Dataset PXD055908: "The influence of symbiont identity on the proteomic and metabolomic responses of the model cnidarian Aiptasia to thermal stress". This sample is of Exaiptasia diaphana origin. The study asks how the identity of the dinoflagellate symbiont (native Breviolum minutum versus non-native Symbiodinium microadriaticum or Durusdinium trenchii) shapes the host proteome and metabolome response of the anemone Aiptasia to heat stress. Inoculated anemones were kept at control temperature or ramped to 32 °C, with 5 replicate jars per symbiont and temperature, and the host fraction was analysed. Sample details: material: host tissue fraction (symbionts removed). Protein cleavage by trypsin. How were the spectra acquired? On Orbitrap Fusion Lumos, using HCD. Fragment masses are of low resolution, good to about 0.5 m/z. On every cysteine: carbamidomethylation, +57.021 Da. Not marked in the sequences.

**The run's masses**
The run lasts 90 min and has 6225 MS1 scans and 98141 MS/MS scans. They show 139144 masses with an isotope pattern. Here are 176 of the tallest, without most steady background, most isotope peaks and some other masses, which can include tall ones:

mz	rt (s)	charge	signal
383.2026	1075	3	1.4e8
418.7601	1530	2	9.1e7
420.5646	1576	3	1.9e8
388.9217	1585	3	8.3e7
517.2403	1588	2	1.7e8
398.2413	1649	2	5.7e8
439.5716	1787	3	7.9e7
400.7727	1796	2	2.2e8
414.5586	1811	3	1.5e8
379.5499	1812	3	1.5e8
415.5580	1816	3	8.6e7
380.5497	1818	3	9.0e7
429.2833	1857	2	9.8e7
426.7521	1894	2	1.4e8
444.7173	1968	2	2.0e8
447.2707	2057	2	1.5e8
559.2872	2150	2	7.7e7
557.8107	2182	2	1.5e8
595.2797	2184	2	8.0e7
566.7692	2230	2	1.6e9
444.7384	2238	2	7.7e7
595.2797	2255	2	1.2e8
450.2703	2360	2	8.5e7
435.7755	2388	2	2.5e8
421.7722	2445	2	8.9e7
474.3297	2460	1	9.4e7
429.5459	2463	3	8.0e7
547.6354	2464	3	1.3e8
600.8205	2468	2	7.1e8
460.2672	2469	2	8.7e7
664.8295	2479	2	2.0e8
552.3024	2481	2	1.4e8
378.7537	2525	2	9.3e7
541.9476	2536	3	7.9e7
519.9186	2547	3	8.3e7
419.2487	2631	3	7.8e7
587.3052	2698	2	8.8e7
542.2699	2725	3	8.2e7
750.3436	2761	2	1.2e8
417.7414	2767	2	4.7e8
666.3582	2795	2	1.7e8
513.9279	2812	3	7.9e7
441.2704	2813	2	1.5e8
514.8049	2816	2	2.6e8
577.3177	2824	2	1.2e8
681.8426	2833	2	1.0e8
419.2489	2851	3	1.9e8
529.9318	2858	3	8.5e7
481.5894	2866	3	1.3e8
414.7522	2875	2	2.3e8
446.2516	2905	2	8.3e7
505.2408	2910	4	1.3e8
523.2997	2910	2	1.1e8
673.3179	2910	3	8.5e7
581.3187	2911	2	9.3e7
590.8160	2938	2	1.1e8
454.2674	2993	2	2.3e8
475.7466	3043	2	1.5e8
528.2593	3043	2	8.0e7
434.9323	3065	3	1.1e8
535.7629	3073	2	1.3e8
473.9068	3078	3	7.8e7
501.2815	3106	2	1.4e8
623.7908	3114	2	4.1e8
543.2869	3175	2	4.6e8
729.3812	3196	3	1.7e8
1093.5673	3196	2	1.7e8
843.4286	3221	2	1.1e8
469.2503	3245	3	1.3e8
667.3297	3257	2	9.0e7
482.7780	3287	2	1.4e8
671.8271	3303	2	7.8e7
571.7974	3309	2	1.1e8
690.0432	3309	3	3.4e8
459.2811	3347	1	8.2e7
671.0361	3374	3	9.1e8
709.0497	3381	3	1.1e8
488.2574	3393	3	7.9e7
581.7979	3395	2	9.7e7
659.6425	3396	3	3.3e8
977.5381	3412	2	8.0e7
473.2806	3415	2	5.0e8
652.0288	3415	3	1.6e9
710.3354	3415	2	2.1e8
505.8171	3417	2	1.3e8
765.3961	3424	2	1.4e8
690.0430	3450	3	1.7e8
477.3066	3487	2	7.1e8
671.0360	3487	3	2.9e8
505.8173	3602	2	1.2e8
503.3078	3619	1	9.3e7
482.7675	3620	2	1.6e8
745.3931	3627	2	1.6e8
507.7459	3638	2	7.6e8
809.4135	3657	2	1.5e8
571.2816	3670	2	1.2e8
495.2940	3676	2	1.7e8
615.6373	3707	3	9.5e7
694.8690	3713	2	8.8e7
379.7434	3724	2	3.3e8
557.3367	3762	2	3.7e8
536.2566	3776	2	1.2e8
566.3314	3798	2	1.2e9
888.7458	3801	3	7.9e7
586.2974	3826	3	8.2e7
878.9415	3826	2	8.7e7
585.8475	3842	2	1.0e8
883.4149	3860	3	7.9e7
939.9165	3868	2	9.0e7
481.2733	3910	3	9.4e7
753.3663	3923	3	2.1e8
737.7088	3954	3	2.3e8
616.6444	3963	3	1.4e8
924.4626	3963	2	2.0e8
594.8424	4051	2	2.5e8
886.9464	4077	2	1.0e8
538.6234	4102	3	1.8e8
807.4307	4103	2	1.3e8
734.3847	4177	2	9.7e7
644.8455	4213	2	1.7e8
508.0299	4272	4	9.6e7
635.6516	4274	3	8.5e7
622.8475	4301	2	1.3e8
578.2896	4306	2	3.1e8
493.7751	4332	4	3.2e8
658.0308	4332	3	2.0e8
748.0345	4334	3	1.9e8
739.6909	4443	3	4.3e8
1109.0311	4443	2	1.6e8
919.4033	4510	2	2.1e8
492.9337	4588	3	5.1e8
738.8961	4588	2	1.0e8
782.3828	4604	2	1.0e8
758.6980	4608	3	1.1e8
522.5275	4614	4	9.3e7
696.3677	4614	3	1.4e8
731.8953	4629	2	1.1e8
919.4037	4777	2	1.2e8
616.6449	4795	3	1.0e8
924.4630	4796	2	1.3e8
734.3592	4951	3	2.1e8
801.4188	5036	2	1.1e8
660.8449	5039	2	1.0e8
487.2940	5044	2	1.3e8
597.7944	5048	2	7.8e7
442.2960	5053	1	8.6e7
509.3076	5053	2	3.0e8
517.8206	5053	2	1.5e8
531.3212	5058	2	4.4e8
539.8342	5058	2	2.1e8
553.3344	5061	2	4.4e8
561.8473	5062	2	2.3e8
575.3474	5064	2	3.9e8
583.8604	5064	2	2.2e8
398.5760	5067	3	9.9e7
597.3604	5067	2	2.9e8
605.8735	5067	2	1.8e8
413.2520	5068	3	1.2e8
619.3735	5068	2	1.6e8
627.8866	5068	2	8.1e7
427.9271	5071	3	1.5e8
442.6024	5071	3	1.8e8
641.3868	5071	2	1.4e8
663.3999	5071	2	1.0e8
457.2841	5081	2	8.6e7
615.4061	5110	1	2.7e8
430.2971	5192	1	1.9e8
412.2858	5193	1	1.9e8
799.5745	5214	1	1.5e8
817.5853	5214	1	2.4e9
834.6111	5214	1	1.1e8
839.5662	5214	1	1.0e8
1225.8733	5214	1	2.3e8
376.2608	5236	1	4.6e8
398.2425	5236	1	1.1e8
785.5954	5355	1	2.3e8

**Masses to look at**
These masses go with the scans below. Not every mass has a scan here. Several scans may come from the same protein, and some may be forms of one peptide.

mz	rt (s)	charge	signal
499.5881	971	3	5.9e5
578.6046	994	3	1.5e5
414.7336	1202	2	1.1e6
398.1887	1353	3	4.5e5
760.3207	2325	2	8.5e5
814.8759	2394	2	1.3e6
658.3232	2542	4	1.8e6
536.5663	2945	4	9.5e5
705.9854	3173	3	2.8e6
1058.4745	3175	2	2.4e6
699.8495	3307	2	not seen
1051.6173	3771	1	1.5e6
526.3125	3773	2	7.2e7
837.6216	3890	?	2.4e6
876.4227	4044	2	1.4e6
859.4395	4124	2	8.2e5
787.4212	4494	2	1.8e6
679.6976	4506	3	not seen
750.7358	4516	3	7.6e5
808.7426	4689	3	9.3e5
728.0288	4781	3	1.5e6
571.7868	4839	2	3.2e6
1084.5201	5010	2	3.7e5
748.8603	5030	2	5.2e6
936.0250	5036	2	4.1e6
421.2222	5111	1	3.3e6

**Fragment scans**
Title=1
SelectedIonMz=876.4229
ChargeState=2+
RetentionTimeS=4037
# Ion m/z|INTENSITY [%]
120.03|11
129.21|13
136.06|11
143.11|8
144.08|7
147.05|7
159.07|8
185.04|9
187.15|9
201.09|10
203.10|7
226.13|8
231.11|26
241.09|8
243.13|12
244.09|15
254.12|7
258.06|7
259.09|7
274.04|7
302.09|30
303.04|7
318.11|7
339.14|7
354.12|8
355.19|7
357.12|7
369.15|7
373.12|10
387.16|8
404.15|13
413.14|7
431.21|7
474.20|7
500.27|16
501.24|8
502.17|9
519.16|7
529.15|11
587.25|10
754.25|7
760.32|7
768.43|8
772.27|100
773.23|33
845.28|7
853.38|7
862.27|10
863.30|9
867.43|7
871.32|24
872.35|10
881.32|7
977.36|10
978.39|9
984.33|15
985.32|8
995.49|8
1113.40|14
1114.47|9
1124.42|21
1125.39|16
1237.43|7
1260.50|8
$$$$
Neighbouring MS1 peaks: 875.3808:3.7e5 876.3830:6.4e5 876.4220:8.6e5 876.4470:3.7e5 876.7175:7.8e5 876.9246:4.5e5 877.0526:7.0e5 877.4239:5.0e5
Peptide: LGM[Oxidation]SSFELVPGVDCPK
Chance of being right: 0.99
Source protein: Amine oxidase (A0A913XCM1)
Matched peaks: 772.27: y7, 773.23: y7 isotope, 871.32: y8, 244.09: y2, 984.33: y9, 1113.40: y10, 404.15: y3, 120.03: immonium F, 872.35: y8 isotope, 502.17: y4-NH3, 1114.47: y10 isotope, 768.43: b7, 226.13: y2-H2O, 143.11: a2, 985.32: y9 isotope, 1260.50: y11, 519.16: y4, 318.11: b3, 754.25: y7-H2O, 474.20: b5-H2O, 147.05: y1, 867.43: parent-H2O++, 881.32: b8

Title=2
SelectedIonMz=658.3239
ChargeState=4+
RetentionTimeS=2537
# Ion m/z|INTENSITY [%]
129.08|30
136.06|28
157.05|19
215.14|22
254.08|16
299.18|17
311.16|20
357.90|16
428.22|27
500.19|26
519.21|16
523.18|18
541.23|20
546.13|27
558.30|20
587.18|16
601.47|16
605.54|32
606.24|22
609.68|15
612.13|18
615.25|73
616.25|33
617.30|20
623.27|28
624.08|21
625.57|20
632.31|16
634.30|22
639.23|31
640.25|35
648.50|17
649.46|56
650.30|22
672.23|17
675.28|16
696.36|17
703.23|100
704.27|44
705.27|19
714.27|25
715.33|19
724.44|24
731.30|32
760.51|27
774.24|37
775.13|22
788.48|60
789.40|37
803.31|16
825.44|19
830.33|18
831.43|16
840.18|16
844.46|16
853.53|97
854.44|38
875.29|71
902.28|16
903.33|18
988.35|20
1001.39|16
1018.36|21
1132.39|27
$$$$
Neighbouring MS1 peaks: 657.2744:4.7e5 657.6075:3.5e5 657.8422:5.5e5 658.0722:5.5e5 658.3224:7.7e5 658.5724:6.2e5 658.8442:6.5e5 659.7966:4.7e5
Peptide: unidentified

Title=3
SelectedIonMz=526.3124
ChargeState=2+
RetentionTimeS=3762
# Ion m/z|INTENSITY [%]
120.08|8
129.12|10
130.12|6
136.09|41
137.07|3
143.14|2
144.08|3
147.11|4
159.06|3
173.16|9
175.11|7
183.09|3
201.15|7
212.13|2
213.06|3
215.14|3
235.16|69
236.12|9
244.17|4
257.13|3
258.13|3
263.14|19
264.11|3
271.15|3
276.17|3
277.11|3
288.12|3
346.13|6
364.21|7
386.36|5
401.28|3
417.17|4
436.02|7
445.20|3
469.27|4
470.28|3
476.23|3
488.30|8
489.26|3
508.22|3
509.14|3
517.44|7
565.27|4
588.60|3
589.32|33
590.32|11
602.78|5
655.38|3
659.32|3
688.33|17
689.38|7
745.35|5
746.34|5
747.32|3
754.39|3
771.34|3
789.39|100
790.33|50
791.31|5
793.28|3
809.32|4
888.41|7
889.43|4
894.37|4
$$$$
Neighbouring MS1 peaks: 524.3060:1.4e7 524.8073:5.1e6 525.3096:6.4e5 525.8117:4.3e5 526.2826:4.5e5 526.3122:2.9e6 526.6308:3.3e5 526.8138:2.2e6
Peptide: YVTVTSLLR
Chance of being right: 0.99
Source protein: Uncharacterized protein (A0A913YUK6)
Matched peaks: 789.39: y7, 235.16: a2, 790.33: y7 isotope, 589.32: y5, 263.14: b2, 688.33: y6, 590.32: y5 isotope, 488.30: y4, 689.38: y6 isotope, 175.11: y1, 364.21: b3, 346.13: b3-H2O, 489.26: y4 isotope, 271.15: y2-NH3, 401.28: y3, 771.34: y7-H2O, 288.12: y2, 445.20: b4-H2O

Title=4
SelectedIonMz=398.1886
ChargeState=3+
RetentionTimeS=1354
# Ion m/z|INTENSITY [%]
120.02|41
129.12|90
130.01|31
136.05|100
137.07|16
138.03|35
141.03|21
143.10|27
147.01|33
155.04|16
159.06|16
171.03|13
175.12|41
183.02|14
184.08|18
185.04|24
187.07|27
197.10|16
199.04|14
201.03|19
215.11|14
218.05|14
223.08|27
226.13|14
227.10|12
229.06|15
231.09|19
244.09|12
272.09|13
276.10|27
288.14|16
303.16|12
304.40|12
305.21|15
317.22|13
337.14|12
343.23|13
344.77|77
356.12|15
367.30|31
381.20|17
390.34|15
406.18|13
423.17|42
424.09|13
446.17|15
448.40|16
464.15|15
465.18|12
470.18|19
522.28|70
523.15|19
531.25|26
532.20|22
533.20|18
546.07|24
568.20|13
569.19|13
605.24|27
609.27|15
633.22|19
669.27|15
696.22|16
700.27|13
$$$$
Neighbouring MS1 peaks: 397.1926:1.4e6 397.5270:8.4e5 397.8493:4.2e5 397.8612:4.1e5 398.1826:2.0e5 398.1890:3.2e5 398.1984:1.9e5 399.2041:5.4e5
Peptide: no peptide assigned

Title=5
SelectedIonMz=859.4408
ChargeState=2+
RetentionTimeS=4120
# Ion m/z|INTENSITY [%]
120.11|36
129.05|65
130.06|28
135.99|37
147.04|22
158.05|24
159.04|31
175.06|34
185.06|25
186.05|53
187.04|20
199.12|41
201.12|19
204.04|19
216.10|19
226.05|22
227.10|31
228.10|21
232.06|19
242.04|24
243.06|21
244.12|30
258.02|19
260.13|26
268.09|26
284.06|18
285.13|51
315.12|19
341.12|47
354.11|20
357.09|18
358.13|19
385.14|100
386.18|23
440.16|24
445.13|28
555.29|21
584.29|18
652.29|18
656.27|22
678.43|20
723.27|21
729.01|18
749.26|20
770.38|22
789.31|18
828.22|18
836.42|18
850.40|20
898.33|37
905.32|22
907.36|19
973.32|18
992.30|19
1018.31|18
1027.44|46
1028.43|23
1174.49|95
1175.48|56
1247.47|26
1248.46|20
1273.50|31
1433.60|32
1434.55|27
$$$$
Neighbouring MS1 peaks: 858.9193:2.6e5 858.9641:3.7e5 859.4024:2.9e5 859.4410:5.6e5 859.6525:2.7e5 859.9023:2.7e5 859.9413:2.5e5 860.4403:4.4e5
Peptide: NAVCVFEQNTGIPLR
Chance of being right: 0.99
Source protein: Amine oxidase (A0A913XCM1)
Matched peaks: 385.14: y3, 1174.49: y10, 1175.48: y10 isotope, 186.05: b2, 285.13: b3, 1027.44: y9, 898.33: y8, 120.11: immonium F, 175.06: y1, 1433.60: y12, 1273.50: y11, 445.13: b4, 1434.55: y12 isotope, 268.09: b3-NH3, 158.05: a2 or y1-NH3, 1028.43: y9 isotope, 386.18: y3 isotope, 770.38: y7, 656.27: y6, 555.29: y5, 850.40: parent-H2O++

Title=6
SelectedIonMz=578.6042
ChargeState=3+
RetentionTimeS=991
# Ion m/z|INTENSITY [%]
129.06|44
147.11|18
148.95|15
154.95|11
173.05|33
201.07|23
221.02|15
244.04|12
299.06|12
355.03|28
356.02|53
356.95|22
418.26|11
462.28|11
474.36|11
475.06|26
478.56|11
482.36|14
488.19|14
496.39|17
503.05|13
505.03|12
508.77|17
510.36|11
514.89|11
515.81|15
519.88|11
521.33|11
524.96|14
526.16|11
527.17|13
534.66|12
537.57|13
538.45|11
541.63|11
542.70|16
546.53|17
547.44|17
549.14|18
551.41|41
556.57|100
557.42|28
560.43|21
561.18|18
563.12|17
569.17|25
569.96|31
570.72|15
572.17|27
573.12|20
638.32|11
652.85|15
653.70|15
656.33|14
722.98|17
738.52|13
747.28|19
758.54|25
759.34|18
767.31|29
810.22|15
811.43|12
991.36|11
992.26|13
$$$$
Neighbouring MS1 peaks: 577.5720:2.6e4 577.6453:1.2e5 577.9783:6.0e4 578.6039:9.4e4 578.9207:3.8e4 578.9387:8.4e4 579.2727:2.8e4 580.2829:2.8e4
Peptide: AEDNGQQSDQDKLSAK
Chance of being right: 0.90
Source protein: Amine oxidase (A0A913XCM1)
Matched peaks: 129.06: y1-H2O, 551.41: y10-H2O++, 173.05: a2, 767.31: y14++, 201.07: b2, 560.43: y10++, 147.11: y1, 546.53: y5, 496.39: y9++, 652.85: y12++, 418.26: y4, 991.36: y9

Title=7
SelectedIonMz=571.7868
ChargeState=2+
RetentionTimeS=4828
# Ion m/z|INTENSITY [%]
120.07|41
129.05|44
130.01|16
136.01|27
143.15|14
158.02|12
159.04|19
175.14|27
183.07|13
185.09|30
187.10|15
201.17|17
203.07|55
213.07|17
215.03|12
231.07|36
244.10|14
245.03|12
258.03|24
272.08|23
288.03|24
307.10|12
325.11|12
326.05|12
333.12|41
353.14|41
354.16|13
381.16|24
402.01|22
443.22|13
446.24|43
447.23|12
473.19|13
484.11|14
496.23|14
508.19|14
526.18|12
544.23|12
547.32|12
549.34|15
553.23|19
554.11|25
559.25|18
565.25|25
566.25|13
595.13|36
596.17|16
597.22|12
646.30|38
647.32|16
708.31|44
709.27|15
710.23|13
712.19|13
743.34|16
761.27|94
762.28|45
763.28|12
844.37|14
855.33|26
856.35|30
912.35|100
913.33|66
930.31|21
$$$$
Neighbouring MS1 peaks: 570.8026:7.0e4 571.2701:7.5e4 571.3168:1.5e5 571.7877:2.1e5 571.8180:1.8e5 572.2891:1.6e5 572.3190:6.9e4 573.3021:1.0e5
Peptide: TEGFLSFWR
Chance of being right: 0.99
Source protein: ADP/ATP translocase (A0A913XSM4)
Matched peaks: 912.35: y7, 913.33: y7 isotope, 203.07: a2, 708.31: y5, 120.07: immonium F, 595.13: y4, 231.07: b2, 175.14: y1, 855.33: y6, 288.03: b3, 159.04: immonium W, 213.07: b2-H2O, 596.17: y4 isotope, 709.27: y5 isotope, 508.19: y3, 158.02: y1-NH3

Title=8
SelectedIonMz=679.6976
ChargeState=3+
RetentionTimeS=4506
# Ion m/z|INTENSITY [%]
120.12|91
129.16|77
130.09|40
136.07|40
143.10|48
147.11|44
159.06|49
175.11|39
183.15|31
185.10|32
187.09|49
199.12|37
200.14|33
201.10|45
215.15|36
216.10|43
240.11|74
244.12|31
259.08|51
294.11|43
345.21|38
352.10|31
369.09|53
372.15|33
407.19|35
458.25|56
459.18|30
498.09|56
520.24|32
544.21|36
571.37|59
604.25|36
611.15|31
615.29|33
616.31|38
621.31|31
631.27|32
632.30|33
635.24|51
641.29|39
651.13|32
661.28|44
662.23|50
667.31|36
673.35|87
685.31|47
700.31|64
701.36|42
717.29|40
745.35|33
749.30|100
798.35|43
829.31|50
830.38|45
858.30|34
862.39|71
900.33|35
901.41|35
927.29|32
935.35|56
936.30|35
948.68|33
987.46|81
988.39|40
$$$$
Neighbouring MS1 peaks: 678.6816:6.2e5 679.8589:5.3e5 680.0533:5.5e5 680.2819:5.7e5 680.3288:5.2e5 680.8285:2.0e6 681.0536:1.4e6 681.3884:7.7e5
Peptide: KSSQIFEDLSAEEIIAVR picked at isotope +2
Chance of being right: 0.99
Source protein: Amine oxidase (A0A913XCM1)
Matched peaks: 120.12: immonium F, 987.46: y9, 700.31: y6, 571.37: y5, 935.35: b8, 458.25: y4, 829.31: y7, 216.10: b2, 988.39: y9 isotope, 175.11: y1, 345.21: y3, 604.25: b11++, 544.21: b5, 936.30: b8 isotope, 900.33: y8

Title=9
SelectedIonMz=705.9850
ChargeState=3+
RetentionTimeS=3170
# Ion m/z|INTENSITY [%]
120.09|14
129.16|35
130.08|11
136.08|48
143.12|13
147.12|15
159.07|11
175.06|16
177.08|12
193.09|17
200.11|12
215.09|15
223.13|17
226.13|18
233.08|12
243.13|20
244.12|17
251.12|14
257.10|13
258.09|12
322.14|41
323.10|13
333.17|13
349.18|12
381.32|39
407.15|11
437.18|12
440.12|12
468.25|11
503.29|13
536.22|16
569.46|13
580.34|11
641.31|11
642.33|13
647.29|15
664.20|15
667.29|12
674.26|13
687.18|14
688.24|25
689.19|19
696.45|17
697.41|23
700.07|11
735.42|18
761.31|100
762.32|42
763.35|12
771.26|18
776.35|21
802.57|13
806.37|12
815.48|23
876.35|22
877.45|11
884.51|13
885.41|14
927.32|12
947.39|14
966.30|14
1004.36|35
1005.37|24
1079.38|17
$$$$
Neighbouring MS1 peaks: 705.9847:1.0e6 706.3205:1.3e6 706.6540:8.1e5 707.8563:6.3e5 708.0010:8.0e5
Peptide: YSSSPYNQNAGADPQVDFR
Chance of being right: 0.99
Source protein: Amine oxidase (A0A913XCM1)
Matched peaks: 761.31: y6, 136.08: immonium Y, 762.32: y6 isotope, 322.14: y2, 381.32: y6++, 1004.36: y9, 1005.37: y9 isotope, 876.35: y7, 771.26: a7, 223.13: a2, 536.22: y4, 175.06: y1, 664.20: y5, 647.29: y5-NH3, 251.12: b2, 120.09: immonium F, 947.39: y8, 233.08: b2-H2O, 927.32: b8, 437.18: y3, 877.45: y7 isotope, 700.07: parent-H2O+++, 407.15: b4-H2O

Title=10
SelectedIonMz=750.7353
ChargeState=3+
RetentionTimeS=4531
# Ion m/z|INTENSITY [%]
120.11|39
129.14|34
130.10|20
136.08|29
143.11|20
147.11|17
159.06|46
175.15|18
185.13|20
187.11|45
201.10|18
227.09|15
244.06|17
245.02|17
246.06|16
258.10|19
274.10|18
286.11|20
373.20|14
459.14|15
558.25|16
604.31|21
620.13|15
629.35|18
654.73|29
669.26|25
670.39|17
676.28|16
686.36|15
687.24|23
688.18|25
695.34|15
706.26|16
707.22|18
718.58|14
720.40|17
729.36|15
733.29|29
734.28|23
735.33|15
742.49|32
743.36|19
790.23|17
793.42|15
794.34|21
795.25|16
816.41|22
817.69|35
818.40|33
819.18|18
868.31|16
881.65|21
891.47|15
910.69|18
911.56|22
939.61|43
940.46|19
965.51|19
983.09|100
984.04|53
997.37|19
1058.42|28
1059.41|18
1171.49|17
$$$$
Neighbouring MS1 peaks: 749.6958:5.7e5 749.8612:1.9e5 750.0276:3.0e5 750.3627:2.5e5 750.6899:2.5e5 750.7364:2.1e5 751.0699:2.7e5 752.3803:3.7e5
Peptide: DAVSGWGAVVHIIEPDKVTTR
Chance of being right: 0.99
Source protein: Proteasome subunit beta (A0A913XKY2)
Matched peaks: 983.09: y18++, 159.06: immonium W, 187.11: b2, 939.61: y17++, 817.69: y15++, 654.73: y11++, 1058.42: y9, 816.41: y7, 604.31: y5, 286.11: b3, 258.10: a3 or y2-H2O, 175.15: y1, 1059.41: y9 isotope, 1171.49: y10, 373.20: b4

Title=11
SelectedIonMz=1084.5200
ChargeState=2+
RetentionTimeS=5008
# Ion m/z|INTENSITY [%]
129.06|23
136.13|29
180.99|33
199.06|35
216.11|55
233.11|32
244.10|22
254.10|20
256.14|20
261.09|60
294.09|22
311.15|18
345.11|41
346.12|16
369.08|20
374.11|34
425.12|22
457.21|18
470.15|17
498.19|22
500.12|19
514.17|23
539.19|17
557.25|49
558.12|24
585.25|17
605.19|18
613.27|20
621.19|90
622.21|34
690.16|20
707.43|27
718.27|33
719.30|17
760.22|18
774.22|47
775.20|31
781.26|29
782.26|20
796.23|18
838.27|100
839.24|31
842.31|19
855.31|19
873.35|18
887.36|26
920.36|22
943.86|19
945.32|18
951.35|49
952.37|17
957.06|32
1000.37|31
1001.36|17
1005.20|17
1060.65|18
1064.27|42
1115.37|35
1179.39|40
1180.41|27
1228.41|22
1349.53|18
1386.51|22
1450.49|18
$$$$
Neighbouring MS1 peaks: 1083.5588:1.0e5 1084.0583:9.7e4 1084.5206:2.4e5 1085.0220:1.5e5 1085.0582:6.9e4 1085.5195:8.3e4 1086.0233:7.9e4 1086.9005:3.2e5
Peptide: TNEPYISALDLIGCPM[Oxidation]ETK
Chance of being right: 0.99
Source protein: Proteasome subunit beta (A0A913XKY2)
Matched peaks: 838.27: y7, 621.19: y5, 216.11: b2, 951.35: y8, 1064.27: y9, 345.11: b3, 1179.39: y10, 199.06: b2-NH3, 622.21: y5 isotope, 718.27: b6, 839.24: y7 isotope, 136.13: immonium Y, 781.26: y6, 1180.41: y10 isotope, 129.06: y1-H2O, 425.12: b4-NH3, 605.19: b5, 1450.49: y13, 952.37: y8 isotope, 719.30: b6 isotope

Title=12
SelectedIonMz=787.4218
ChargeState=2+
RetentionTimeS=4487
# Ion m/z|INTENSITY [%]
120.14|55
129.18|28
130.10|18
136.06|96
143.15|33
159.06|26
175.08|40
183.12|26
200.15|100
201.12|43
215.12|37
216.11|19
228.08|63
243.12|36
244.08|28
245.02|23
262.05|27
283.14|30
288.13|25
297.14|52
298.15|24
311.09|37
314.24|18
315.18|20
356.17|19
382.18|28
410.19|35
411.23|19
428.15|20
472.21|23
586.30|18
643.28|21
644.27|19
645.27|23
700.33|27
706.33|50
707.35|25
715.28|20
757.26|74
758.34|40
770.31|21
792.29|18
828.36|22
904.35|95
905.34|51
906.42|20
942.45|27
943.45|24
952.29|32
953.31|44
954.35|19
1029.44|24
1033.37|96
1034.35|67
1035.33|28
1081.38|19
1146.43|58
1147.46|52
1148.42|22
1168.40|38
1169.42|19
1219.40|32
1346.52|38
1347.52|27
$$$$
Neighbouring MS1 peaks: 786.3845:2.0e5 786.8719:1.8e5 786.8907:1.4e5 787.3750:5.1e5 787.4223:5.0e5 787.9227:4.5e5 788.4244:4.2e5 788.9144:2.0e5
Peptide: NISLLEFGGGPNISR
Chance of being right: 0.99
Source protein: Uncharacterized protein (A0A913WSY8)
Matched peaks: 200.15: a2, 1033.37: y10, 904.35: y9, 757.26: y8, 1034.35: y10 isotope, 228.08: b2, 1146.43: y11, 120.14: immonium F, 1147.46: y11 isotope, 905.34: y9 isotope, 175.08: y1, 758.34: y8 isotope, 1346.52: y13, 410.19: b4-H2O, 700.33: y7, 1347.52: y13 isotope, 262.05: y2, 472.21: y4-NH3, 643.28: y6, 315.18: b3, 428.15: b4, 586.30: y5

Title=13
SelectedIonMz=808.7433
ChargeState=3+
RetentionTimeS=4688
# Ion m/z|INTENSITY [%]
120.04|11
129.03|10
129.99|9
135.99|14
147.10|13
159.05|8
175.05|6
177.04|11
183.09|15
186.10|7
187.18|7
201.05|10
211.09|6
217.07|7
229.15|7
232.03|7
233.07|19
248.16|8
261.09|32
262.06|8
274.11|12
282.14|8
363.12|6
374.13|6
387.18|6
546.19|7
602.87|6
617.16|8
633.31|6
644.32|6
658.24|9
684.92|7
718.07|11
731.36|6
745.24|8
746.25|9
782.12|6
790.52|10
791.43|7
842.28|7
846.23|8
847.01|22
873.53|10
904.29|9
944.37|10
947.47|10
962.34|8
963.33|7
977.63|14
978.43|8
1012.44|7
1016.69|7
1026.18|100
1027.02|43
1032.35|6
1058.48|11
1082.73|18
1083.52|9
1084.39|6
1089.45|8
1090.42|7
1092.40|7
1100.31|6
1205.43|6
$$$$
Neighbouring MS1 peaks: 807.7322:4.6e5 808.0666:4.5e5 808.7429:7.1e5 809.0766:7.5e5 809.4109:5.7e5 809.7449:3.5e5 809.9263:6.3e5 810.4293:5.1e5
Peptide: YPIPFDSRPFDETIEAGQITK
Chance of being right: 0.99
Source protein: Amine oxidase (A0A913XCM1)
Matched peaks: 1026.18: y18++, 261.09: b2, 233.07: a2, 1082.73: y19++, 977.63: y17++, 135.99: immonium Y, 147.10: y1, 120.04: immonium F, 129.03: y1-H2O, 904.29: y16++ or b15++, 746.25: y7, 1089.45: y10 or b19++, 248.16: y2, 617.16: y6, 546.19: y5, 374.13: b3

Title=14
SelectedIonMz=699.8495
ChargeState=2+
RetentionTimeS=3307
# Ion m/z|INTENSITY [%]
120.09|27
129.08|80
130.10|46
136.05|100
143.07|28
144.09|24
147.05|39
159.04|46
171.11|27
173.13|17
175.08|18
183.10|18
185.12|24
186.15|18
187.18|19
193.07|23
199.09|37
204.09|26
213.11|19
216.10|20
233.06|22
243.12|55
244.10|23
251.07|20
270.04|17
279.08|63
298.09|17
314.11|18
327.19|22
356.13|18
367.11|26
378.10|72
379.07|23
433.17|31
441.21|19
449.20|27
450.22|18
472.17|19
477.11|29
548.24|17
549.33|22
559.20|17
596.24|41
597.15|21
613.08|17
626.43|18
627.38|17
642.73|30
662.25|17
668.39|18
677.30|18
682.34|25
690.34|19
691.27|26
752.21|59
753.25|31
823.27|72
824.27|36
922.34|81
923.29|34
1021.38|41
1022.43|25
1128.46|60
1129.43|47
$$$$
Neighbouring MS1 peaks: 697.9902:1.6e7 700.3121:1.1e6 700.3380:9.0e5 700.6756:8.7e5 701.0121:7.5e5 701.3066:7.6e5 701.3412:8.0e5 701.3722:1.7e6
Peptide: YDVVVAGVYNDGK
Chance of being right: 0.99
Source protein: DOMON domain-containing protein (A0A913WZZ9)
Matched peaks: 922.34: y9, 129.08: y1-H2O, 823.27: y8, 378.10: b3, 279.08: b2, 752.21: y7, 1021.38: y10, 596.24: y5, 147.05: y1, 824.27: y8 isotope, 923.29: y9 isotope, 433.17: y4, 753.25: y7 isotope, 477.11: b4, 449.20: a4, 204.09: y2, 1022.43: y10 isotope, 379.07: b3 isotope, 597.15: y5 isotope, 251.07: a2, 548.24: a5

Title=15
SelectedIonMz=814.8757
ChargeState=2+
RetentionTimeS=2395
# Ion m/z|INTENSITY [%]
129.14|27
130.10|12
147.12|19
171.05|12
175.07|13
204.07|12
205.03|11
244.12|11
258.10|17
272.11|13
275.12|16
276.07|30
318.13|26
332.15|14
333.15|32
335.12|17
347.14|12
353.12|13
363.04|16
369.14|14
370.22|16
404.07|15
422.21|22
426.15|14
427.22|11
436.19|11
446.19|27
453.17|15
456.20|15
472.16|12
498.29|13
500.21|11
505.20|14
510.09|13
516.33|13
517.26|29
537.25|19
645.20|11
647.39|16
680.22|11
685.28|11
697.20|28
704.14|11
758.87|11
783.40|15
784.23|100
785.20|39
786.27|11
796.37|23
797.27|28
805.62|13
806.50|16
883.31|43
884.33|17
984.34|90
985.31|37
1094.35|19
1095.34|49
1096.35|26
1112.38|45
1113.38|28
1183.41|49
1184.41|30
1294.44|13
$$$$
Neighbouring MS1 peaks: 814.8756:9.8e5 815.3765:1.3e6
Peptide: LGM[Oxidation]QAQTVSCDFQK
Chance of being right: 0.99
Source protein: Proteasome subunit beta (A0A913XKY2)
Matched peaks: 784.23: y6, 984.34: y8, 1183.41: y10, 1112.38: y9, 883.31: y7, 785.20: y6 isotope, 985.31: y8 isotope, 1184.41: y10 isotope, 517.26: b5, 697.20: y5, 1113.38: y9 isotope, 129.14: y1-H2O, 446.19: b4, 318.13: b3, 422.21: y3, 537.25: y4, 147.12: y1, 1094.35: y9-H2O, 258.10: y2-NH3, 884.33: y7 isotope, 275.12: y2, 1294.44: y11-NH3, 805.62: parent-H2O++, 171.05: b2, 500.21: b5-NH3, 645.20: b6, 680.22: y5-NH3

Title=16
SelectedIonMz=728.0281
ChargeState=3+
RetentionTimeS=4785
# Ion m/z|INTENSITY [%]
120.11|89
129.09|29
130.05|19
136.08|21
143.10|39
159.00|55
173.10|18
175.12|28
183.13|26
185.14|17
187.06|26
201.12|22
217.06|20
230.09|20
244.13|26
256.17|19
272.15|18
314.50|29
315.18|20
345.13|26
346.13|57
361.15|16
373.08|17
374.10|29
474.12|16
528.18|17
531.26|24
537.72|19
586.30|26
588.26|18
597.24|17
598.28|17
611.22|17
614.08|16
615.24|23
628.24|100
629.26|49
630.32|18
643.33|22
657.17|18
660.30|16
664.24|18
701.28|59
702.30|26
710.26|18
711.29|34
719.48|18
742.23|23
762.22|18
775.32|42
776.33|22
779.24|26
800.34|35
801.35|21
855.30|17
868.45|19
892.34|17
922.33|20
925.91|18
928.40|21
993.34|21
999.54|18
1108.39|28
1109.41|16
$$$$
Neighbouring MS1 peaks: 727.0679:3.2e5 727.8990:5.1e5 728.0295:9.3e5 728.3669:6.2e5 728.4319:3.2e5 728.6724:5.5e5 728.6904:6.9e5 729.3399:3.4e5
Peptide: FSEPTTVFTDEQVDQLGLR
Chance of being right: 0.90
Source protein: Spermidine synthase (A0A913X824)
Matched peaks: 628.24: b11++, 120.11: immonium F, 701.28: y6, 346.13: b3-H2O, 800.34: y7, 711.29: y12++, 175.12: y1, 345.13: y3, 586.30: y5, 702.30: y6 isotope, 928.40: y8, 801.35: y7 isotope, 217.06: b2-H2O, 173.10: y3++, 762.22: b7

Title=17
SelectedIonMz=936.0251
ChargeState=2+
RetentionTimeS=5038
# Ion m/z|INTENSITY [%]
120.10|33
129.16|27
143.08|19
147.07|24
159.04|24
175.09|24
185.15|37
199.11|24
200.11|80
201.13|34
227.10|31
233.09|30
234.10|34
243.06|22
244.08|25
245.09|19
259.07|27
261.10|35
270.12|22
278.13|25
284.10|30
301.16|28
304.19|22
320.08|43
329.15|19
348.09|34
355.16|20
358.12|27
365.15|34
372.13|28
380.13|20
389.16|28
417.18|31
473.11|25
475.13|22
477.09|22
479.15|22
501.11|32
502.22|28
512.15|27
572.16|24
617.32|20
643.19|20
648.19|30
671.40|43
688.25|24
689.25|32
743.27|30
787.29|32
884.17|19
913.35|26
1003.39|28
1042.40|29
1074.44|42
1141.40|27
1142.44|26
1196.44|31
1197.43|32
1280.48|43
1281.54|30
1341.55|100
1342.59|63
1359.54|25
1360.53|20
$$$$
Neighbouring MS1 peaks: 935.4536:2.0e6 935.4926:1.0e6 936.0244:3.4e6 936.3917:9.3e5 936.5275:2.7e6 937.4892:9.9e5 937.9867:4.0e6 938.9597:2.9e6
Peptide: LFVGLPGLATDVQTVANR
Chance of being right: 0.90
Source protein: Proteasome subunit beta (A0A913XKY2)
Matched peaks: 1341.55: y13, 1342.59: y13 isotope, 671.40: y13++, 1074.44: y10, 261.10: b2, 120.10: immonium F, 787.29: y7, 417.18: b4, 233.09: a2, 1003.39: y9, 389.16: a4, 512.15: b5-H2O, 244.08: b2-NH3, 175.09: y1, 688.25: y6, 243.06: b2-H2O

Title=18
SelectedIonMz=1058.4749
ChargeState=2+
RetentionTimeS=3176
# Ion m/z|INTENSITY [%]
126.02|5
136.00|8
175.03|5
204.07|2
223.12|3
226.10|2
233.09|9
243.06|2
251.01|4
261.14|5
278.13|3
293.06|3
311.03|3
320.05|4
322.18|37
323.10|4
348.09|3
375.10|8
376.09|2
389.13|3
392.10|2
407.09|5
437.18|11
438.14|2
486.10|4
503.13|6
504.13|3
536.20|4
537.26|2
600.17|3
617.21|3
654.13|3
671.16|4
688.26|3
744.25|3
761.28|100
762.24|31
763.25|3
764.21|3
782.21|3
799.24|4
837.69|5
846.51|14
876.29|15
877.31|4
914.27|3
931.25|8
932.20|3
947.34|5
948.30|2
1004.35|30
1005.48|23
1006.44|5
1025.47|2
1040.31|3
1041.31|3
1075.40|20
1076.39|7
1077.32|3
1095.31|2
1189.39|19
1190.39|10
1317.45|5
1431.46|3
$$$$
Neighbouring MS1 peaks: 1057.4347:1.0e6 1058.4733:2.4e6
The same neutral mass as scan 9, at another charge and at about the same time. The peaks in common include scan 9's y1, y2, y3, y4, y6, y7, y8 and y9.
Peptide: YSSSPYNQNAGADPQVDFR
Chance of being right: 0.99
Source protein: Amine oxidase (A0A913XCM1)
Matched peaks: 761.28: y6, 322.18: y2, 762.24: y6 isotope, 1004.35: y9, 1005.48: y9 isotope, 1075.40: y10, 1189.39: y11, 876.29: y7, 846.51: y15++, 437.18: y3, 1190.39: y11 isotope, 233.09: b2-H2O, 1076.39: y10 isotope, 1317.45: y12, 175.03: y1, 947.34: y8, 407.09: b4-H2O, 877.31: y7 isotope, 799.24: b7, 536.20: y4, 251.01: b2, 320.05: b3-H2O, 744.25: y6-NH3, 782.21: b7-NH3, 223.12: a2, 1041.31: b9, 1431.46: y13, 948.30: y8 isotope, 1095.31: b10-NH3, 438.14: y3 isotope

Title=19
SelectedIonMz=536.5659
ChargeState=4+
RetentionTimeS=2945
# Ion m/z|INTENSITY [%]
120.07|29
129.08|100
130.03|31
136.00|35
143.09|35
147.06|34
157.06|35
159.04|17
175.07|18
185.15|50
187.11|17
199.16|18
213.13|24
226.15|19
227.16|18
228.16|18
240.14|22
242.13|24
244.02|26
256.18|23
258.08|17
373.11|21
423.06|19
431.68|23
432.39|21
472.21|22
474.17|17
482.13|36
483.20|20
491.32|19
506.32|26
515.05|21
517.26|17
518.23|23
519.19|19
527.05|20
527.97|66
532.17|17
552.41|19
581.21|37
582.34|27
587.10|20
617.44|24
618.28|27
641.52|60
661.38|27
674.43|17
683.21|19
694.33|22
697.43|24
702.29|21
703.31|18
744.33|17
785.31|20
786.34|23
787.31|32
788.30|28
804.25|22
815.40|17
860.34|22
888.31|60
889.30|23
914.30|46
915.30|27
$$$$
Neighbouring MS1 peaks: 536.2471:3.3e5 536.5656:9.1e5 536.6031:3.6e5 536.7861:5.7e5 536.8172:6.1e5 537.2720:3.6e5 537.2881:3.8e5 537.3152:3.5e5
Peptide: SGIKPVTLIKEDVKEPVYK
Chance of being right: 0.99
Source protein: DOMON domain-containing protein (A0A913WZZ9)
Matched peaks: 129.08: y1-H2O, 641.52: b12++, 136.00: immonium Y, 147.06: y1, 618.28: y5-NH3 or y10++, 506.32: y4, 242.13: b5++, 240.14: b3-H2O, 683.21: b7, 532.17: parent-H2O++++, 674.43: y11++, 258.08: b3

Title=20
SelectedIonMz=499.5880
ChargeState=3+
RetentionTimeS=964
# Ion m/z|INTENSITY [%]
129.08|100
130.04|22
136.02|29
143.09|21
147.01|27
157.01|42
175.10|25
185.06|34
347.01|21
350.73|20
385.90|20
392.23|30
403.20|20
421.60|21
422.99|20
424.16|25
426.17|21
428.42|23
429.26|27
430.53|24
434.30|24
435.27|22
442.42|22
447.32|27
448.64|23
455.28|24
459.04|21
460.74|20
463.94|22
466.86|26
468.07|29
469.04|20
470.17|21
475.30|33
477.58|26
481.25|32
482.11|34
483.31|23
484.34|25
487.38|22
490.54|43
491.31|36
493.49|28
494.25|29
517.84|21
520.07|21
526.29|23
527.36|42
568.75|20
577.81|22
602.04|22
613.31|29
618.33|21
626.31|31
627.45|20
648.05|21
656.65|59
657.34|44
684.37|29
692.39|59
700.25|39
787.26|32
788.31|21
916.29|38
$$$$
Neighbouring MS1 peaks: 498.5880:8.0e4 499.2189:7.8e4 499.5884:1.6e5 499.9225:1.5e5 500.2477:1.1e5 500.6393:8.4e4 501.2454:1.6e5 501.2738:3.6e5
Peptide: LASATHESPQQTAR
Chance of being right: 0.99
Source protein: Actin interacting protein 3-like C-terminal domain-containing protein (A0A913Y0X9)
Matched peaks: 692.39: y13++, 656.65: y12++, 527.36: y9++, 157.01: a2 or y1-H2O, 700.25: y6, 916.29: y8, 185.06: b2, 475.30: y4, 787.26: y7, 626.31: b12++, 613.31: y11++, 493.49: parent-H2O+++, 175.10: y1, 577.81: y10++, 426.17: b5-H2O, 347.01: y3, 350.73: y6++

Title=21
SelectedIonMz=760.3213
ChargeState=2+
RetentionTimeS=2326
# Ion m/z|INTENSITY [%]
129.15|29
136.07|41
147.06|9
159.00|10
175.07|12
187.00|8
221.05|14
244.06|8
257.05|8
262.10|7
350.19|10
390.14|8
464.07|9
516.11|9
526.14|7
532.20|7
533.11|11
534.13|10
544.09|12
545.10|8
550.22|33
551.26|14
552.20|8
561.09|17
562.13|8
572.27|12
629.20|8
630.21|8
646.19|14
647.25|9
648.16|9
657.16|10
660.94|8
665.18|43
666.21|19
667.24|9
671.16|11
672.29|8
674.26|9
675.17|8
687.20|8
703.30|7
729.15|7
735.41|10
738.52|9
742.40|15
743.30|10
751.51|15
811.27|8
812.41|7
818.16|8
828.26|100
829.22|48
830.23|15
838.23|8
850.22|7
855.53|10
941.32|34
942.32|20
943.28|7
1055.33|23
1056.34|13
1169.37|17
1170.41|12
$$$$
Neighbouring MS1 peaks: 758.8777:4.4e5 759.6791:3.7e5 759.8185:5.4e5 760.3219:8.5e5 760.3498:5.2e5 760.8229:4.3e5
Peptide: YGENNLYDCTNR picked at isotope +1
Chance of being right: 0.99
Source protein: SCP domain-containing protein (A0A913YH74)
Matched peaks: 828.26: y6, 829.22: y6 isotope, 665.18: y5, 941.32: y7, 550.22: y4, 1055.33: y8, 942.32: y7 isotope, 666.21: y5 isotope, 561.09: b5-NH3, 1169.37: y9, 221.05: b2, 551.26: y4 isotope, 1056.34: y8 isotope, 175.07: y1, 1170.41: y9 isotope, 533.11: y4-NH3, 350.19: b3, 464.07: b4, 674.26: b6-NH3, 648.16: y5-NH3, 390.14: y3, 811.27: y6-NH3, 562.13: b5-NH3 isotope, 532.20: y4-H2O

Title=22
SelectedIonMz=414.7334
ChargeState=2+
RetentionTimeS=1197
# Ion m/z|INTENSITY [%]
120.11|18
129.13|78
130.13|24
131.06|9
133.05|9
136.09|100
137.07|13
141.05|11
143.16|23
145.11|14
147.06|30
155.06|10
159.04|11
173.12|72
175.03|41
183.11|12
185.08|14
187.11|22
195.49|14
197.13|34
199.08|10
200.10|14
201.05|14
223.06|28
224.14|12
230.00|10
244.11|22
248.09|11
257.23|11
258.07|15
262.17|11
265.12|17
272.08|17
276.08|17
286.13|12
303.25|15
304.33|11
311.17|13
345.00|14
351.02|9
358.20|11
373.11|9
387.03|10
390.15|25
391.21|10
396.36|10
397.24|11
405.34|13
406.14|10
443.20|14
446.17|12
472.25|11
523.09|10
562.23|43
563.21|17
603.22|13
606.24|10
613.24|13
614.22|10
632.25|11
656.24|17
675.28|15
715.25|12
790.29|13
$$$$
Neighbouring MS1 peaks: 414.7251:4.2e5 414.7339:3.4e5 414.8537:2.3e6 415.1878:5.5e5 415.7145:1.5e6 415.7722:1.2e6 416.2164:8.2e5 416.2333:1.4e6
Peptide: TAAAPIER
Chance of being right: 0.45
Source protein: ADP/ATP translocase (A0A913XSM4), if the peptide is right
Matched peaks: 173.12: b2, 175.03: y1, 244.11: b3, 656.24: y6, 145.11: a2, 286.13: y2-H2O, 155.06: b2-H2O

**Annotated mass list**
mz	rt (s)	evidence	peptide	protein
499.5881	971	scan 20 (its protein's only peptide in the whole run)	LASATHESPQQTAR	Actin interacting protein 3-like C-terminal domain-containing protein (A0A913Y0X9) (rests on one peptide)
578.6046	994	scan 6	AEDNGQQSDQDKLSAK	Amine oxidase (A0A913XCM1)
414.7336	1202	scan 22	TAAAPIER (only a guess)	ADP/ATP translocase (A0A913XSM4), if the peptide is right
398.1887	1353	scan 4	unknown	-
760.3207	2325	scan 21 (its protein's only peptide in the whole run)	YGENNLYDCTNR picked at isotope +1	SCP domain-containing protein (A0A913YH74) (rests on one peptide)
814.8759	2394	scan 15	LGM[Oxidation]QAQTVSCDFQK	Proteasome subunit beta (A0A913XKY2)
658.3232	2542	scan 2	unknown	-
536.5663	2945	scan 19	SGIKPVTLIKEDVKEPVYK	DOMON domain-containing protein (A0A913WZZ9)
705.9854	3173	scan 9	YSSSPYNQNAGADPQVDFR	Amine oxidase (A0A913XCM1)
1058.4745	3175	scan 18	YSSSPYNQNAGADPQVDFR	Amine oxidase (A0A913XCM1)
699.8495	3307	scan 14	YDVVVAGVYNDGK	DOMON domain-containing protein (A0A913WZZ9)
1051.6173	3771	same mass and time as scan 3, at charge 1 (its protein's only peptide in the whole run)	YVTVTSLLR	Uncharacterized protein (A0A913YUK6) (rests on one peptide)
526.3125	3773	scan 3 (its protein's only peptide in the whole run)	YVTVTSLLR	Uncharacterized protein (A0A913YUK6) (rests on one peptide)
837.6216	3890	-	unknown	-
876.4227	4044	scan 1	LGM[Oxidation]SSFELVPGVDCPK	Amine oxidase (A0A913XCM1)
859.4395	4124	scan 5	NAVCVFEQNTGIPLR	Amine oxidase (A0A913XCM1)
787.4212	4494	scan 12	NISLLEFGGGPNISR	Uncharacterized protein (A0A913WSY8)
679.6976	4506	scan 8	KSSQIFEDLSAEEIIAVR picked at isotope +2	Amine oxidase (A0A913XCM1)
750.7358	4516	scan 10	DAVSGWGAVVHIIEPDKVTTR	Proteasome subunit beta (A0A913XKY2)
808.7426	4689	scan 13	YPIPFDSRPFDETIEAGQITK	Amine oxidase (A0A913XCM1)
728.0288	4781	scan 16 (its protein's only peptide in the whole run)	FSEPTTVFTDEQVDQLGLR	Spermidine synthase (A0A913X824) (rests on one peptide)
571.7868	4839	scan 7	TEGFLSFWR	ADP/ATP translocase (A0A913XSM4)
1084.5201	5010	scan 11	TNEPYISALDLIGCPM[Oxidation]ETK	Proteasome subunit beta (A0A913XKY2)
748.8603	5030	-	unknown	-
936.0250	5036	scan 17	LFVGLPGLATDVQTVANR	Proteasome subunit beta (A0A913XKY2)
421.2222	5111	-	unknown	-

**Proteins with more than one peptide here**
- Scans 1, 5, 6, 8, 9, 13 and 18: 6 peptides of Amine oxidase (A0A913XCM1). These scans cover residues 55-70, 85-102, 190-210, 427-442, 463-477 and 683-701 of its 799 residues.
- Scans 10, 11, 15 and 17: 4 peptides of Proteasome subunit beta (A0A913XKY2). These scans cover residues 28-41, 49-66, 116-134 and 178-198 of its 205 residues.
- Scans 14 and 19: 2 peptides of DOMON domain-containing protein (A0A913WZZ9). These scans cover residues 78-90 and 184-202 of its 239 residues.